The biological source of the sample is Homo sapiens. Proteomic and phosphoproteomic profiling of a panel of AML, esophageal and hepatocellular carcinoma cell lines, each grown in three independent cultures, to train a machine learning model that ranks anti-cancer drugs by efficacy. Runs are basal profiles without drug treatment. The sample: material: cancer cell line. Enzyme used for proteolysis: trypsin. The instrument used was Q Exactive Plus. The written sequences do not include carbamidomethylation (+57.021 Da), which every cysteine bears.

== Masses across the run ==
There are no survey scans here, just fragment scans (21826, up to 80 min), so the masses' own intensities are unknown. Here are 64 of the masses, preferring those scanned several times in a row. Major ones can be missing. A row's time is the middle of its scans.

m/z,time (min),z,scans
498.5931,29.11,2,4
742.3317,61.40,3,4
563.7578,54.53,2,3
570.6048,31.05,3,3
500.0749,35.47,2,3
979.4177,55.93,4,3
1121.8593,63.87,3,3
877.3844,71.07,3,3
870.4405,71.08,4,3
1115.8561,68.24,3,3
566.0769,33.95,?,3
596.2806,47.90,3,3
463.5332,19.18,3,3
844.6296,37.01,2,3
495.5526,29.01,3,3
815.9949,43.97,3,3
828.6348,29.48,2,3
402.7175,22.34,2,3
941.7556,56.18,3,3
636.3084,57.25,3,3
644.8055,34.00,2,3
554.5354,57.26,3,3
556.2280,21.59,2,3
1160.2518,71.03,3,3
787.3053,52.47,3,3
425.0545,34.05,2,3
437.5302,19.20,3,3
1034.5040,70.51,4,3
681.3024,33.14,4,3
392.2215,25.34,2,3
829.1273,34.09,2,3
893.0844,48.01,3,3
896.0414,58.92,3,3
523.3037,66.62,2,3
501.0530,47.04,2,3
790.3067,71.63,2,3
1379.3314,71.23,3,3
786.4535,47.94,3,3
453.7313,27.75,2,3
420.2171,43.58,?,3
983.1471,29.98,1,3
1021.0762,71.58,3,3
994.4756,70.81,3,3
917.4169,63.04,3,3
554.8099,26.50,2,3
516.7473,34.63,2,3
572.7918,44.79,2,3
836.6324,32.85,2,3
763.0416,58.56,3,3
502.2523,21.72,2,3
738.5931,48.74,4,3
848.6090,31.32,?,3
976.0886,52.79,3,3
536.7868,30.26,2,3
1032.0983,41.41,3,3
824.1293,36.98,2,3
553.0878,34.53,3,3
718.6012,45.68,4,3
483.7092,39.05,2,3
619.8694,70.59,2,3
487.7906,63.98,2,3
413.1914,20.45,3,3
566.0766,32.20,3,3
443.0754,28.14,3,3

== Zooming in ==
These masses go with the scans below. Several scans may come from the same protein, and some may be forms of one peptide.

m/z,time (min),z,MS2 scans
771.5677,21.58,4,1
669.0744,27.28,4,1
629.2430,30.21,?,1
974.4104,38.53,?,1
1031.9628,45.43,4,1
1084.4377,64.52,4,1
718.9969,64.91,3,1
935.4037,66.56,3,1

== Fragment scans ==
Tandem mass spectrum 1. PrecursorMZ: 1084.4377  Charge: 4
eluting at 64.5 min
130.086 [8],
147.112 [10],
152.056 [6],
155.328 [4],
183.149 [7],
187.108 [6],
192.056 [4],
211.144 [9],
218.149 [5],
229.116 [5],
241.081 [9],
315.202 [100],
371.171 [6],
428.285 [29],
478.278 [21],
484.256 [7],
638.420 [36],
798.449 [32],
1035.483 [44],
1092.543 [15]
Putative peptide: HQIVTMS[Phospho]NDVSEEES[Phospho]EEEEEDSDEEEVELCPILPAK (unlikely, 10%) / HQIVTMS[Phospho]NDVSEEESEEEEEDS[Phospho]DEEEVELCPILPAK (unlikely, 10%) / HQIVTMS[Phospho]NDVS[Phospho]EEESEEEEEDSDEEEVELCPILPAK (unlikely, 10%) / HQIVTMSNDVS[Phospho]EEES[Phospho]EEEEEDSDEEEVELCPILPAK (unlikely, 5%)
The doubt is over which residue is modified.
Source protein: Nucleoplasmin-3 (NPM3, O75607), if the peptide is right
Identified fragments under the best match: 130.086 (y(1)-NH3+) | 147.112 (y(1)+) | 183.149 (int PI-CO) | 187.108 (int VS) | 211.144 (int PI) | 218.149 (y(2)+) | 229.116 (int EV) | 315.202 (y(3)+) | 371.171 (int LCP) | 428.285 (y(4)+) | 478.278 (b(4)+) | 484.256 (int LCPI) | 638.420 (y(6)+) | 798.449 (y(7)+)

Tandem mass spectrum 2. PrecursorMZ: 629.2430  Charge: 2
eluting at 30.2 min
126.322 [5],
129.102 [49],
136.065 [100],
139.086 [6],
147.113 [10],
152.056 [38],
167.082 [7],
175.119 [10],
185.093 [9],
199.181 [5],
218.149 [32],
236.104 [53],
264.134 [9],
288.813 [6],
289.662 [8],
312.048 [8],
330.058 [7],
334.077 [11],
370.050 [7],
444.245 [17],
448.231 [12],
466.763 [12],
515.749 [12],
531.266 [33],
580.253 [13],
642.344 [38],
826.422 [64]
Putative peptide: S[Phospho]PS[Phospho]PSPTPEAK (confident, 99%)
Source protein: SWI/SNF complex subunit SMARCC2 (SMARCC2, Q8TAQ2)
Identified fragments: 129.102 (y(1)-H2O+) | 147.113 (y(1)+) | 167.082 (b(2)-H3PO4+) | 218.149 (y(2)+) | 334.077 (b(3)-H3PO4+) | 444.245 (y(4)+) | 448.231 (y(9)-H3PO4++) | 580.253 (parent-H3PO4++) | 642.344 (y(6)+) | 826.422 (y(8)+)

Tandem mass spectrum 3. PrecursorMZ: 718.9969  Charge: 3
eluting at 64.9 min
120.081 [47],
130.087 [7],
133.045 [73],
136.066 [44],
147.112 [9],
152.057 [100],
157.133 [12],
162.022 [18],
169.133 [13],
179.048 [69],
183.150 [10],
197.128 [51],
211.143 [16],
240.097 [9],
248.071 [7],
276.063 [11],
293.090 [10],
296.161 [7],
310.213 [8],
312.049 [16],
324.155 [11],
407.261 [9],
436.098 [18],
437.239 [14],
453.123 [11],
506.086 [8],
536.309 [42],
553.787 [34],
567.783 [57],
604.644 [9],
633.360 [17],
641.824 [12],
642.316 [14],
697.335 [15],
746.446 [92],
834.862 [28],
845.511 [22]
Putative peptide: VPLPPELVEQFGHMQCNC (confident, 99%)
Source protein: Nuclear pore complex protein Nup155 (NUP155, O75694)
Identified fragments: 120.081 (imm. F) | 169.133 (a(2)+) | 179.048 (y(1)+) | 197.128 (b(2)+) | 276.063 (y(2)-NH3+) | 293.090 (y(2)+) | 310.213 (b(3)+) | 324.155 (int PPE) | 407.261 (b(4)+) | 436.098 (y(3)-NH3+) | 437.239 (int LPPE) | 453.123 (y(3)+) | 536.309 (int PPELV) | 633.360 (b(6)+) | 746.446 (b(7)+) | 845.511 (b(8)+)

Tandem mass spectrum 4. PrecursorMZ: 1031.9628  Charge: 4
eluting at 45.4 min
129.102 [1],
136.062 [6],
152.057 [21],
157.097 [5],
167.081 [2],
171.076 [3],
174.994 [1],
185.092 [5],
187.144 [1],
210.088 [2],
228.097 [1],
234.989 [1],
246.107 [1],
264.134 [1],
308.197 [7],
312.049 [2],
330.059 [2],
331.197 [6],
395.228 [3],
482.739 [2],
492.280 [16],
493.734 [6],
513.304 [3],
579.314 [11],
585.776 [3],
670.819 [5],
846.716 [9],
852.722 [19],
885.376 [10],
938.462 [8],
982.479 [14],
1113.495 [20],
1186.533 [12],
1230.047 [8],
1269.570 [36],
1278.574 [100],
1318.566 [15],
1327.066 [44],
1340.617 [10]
Putative peptide: no peptide assigned

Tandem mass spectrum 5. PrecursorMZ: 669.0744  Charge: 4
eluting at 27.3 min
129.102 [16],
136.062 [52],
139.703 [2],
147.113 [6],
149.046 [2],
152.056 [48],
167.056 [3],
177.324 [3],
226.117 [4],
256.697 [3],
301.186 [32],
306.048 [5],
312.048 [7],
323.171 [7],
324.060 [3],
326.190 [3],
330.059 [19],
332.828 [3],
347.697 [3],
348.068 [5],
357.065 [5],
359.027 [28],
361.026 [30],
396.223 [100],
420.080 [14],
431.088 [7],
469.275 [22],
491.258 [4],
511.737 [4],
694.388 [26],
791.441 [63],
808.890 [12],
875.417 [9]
Putative peptide: KETTSGTSTEPVKNSS[Phospho]PAPPQPAPGK (possible, 60%) / KETTSGTSTEPVKNS[Phospho]SPAPPQPAPGK (unlikely, 10%)
The doubt is over which residue is modified.
Source protein: Cyclin-dependent kinase 12 (CDK12, Q9NYV4), if the peptide is right
Identified fragments under the best match: 129.102 (y(1)-H2O+) | 147.113 (y(1)+) | 226.117 (int PQ) | 301.186 (y(3)+) | 323.171 (int PPQ) | 347.697 (y(7)++) | 396.223 (y(8)++) | 469.275 (y(5)+) | 491.258 (int PAPPQ) | 511.737 (b(10)++) | 694.388 (y(7)+) | 791.441 (y(8)+) | 808.890 (b(16)-H3PO4++) | 875.417 (b(9)-H2O+)

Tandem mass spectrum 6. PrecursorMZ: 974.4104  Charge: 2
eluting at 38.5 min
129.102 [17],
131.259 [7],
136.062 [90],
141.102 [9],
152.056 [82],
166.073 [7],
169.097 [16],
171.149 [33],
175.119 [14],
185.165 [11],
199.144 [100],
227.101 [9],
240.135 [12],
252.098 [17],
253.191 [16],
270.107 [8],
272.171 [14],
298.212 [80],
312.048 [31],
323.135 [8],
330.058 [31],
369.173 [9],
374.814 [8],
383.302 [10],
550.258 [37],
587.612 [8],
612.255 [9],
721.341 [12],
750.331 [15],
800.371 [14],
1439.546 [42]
Putative peptide: VVVISSSEDS[Phospho]DAENSSSR (possible, 50%) / VVVISSS[Phospho]EDSDAENSSSR (unlikely, 20%) / VVVISS[Phospho]SEDSDAENSSSR (unlikely, 15%) / VVVIS[Phospho]SSEDSDAENSSSR (unlikely, 5%)
The doubt is over which residue is modified.
Source protein: Protein PML (PML, P29590)
Identified fragments under the best match: 171.149 (a(2)+) | 175.119 (y(1)+) | 199.144 (b(2)+) | 298.212 (b(3)+) | 550.258 (y(5)+) | 750.331 (y(7)+) | 1439.546 (y(14)-H3PO4+)

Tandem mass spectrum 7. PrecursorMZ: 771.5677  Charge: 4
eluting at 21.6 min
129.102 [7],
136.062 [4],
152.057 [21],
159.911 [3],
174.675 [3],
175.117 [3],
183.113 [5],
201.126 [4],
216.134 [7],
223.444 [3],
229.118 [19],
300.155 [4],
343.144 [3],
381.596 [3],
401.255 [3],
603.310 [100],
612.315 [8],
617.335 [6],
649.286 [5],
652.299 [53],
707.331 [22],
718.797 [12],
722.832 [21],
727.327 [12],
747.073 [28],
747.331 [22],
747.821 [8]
Putative peptide: IDASKNEEDEGHSNSS[Phospho]PRHS[Phospho]EAATAQR (unlikely, 15%) / IDAS[Phospho]KNEEDEGHSNSS[Phospho]PRHSEAATAQR (unlikely, 15%) / IDASKNEEDEGHS[Phospho]NSS[Phospho]PRHSEAATAQR (unlikely, 10%) / IDASKNEEDEGHSNS[Phospho]S[Phospho]PRHSEAATAQR (unlikely, 5%)
The doubt is over which residue is modified.
Source protein: Heterogeneous nuclear ribonucleoprotein D0 (HNRNPD, Q14103), if the peptide is right
Identified fragments under the best match: 175.117 (y(1)+) | 201.126 (a(2)+) | 216.134 (int SK) | 229.118 (b(2)+) | 300.155 (b(3)+) | 603.310 (y(11)-H3PO4++) | 617.335 (y(6)+) | 652.299 (y(11)++) | 747.073 (parent-H3PO4++++)

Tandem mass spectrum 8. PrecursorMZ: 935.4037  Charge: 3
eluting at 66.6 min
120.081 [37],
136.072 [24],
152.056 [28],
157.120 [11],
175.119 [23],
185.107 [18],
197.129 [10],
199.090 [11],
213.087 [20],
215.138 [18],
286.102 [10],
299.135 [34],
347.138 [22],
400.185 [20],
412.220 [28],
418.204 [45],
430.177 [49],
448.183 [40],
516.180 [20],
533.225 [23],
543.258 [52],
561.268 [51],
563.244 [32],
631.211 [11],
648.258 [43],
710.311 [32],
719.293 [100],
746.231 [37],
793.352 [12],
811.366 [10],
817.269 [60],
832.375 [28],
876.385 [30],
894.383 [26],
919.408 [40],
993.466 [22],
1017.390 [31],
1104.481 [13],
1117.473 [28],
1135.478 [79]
Putative peptide: MSQTLPTSNYFTTVSESLADDSSS[Phospho]R (possible, 40%) / MSQTLPTSNYFTTVSESLADDS[Phospho]SSR (unlikely, 25%) / MSQTLPTSNYFTTVSESLADDSS[Phospho]SR (unlikely, 20%)
The doubt is over which residue is modified.
Source protein: Lysine-specific demethylase 3B (KDM3B, Q7LBC6)
Identified fragments under the best match: 120.081 (imm. F) | 175.119 (y(1)+) | 197.129 (int TL-H2O) | 215.138 (int TL) | 347.138 (b(3)+) | 400.185 (int PTSN) | 418.204 (y(4)-H3PO4+) | 430.177 (b(4)-H2O+) | 448.183 (b(4)+) | 516.180 (y(4)+) | 533.225 (y(5)-H3PO4+) | 543.258 (b(5)-H2O+) | 561.268 (b(5)+) | 563.244 (int PTSNY) | 631.211 (y(5)+) | 648.258 (y(6)-H3PO4+) | 710.311 (int PTSNYF) | 719.293 (y(7)-H3PO4+) | 746.231 (y(6)+) | 817.269 (y(7)+) | 832.375 (y(8)-H3PO4+) | 919.408 (y(9)-H3PO4+) | 1017.390 (y(9)+) | 1135.478 (y(11)-H3PO4+)

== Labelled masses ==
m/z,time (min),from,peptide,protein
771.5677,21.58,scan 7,IDASKNEEDEGHSNSS[Phospho]PRHS[Phospho]EAATAQR (only a guess),"HNRNPD, if the peptide is right"
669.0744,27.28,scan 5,KETTSGTSTEPVKNSS[Phospho]PAPPQPAPGK (uncertain),"CDK12, if the peptide is right"
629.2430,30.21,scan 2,S[Phospho]PS[Phospho]PSPTPEAK,SMARCC2
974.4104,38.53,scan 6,VVVISSSEDS[Phospho]DAENSSSR (site uncertain),PML
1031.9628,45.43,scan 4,not assigned,-
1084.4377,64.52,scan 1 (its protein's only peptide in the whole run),HQIVTMS[Phospho]NDVSEEES[Phospho]EEEEEDSDEEEVELCPILPAK (only a guess),"NPM3, if the peptide is right (rests on one peptide)"
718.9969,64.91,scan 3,VPLPPELVEQFGHMQCNC,NUP155
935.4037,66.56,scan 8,MSQTLPTSNYFTTVSESLADDSSS[Phospho]R (site uncertain),KDM3B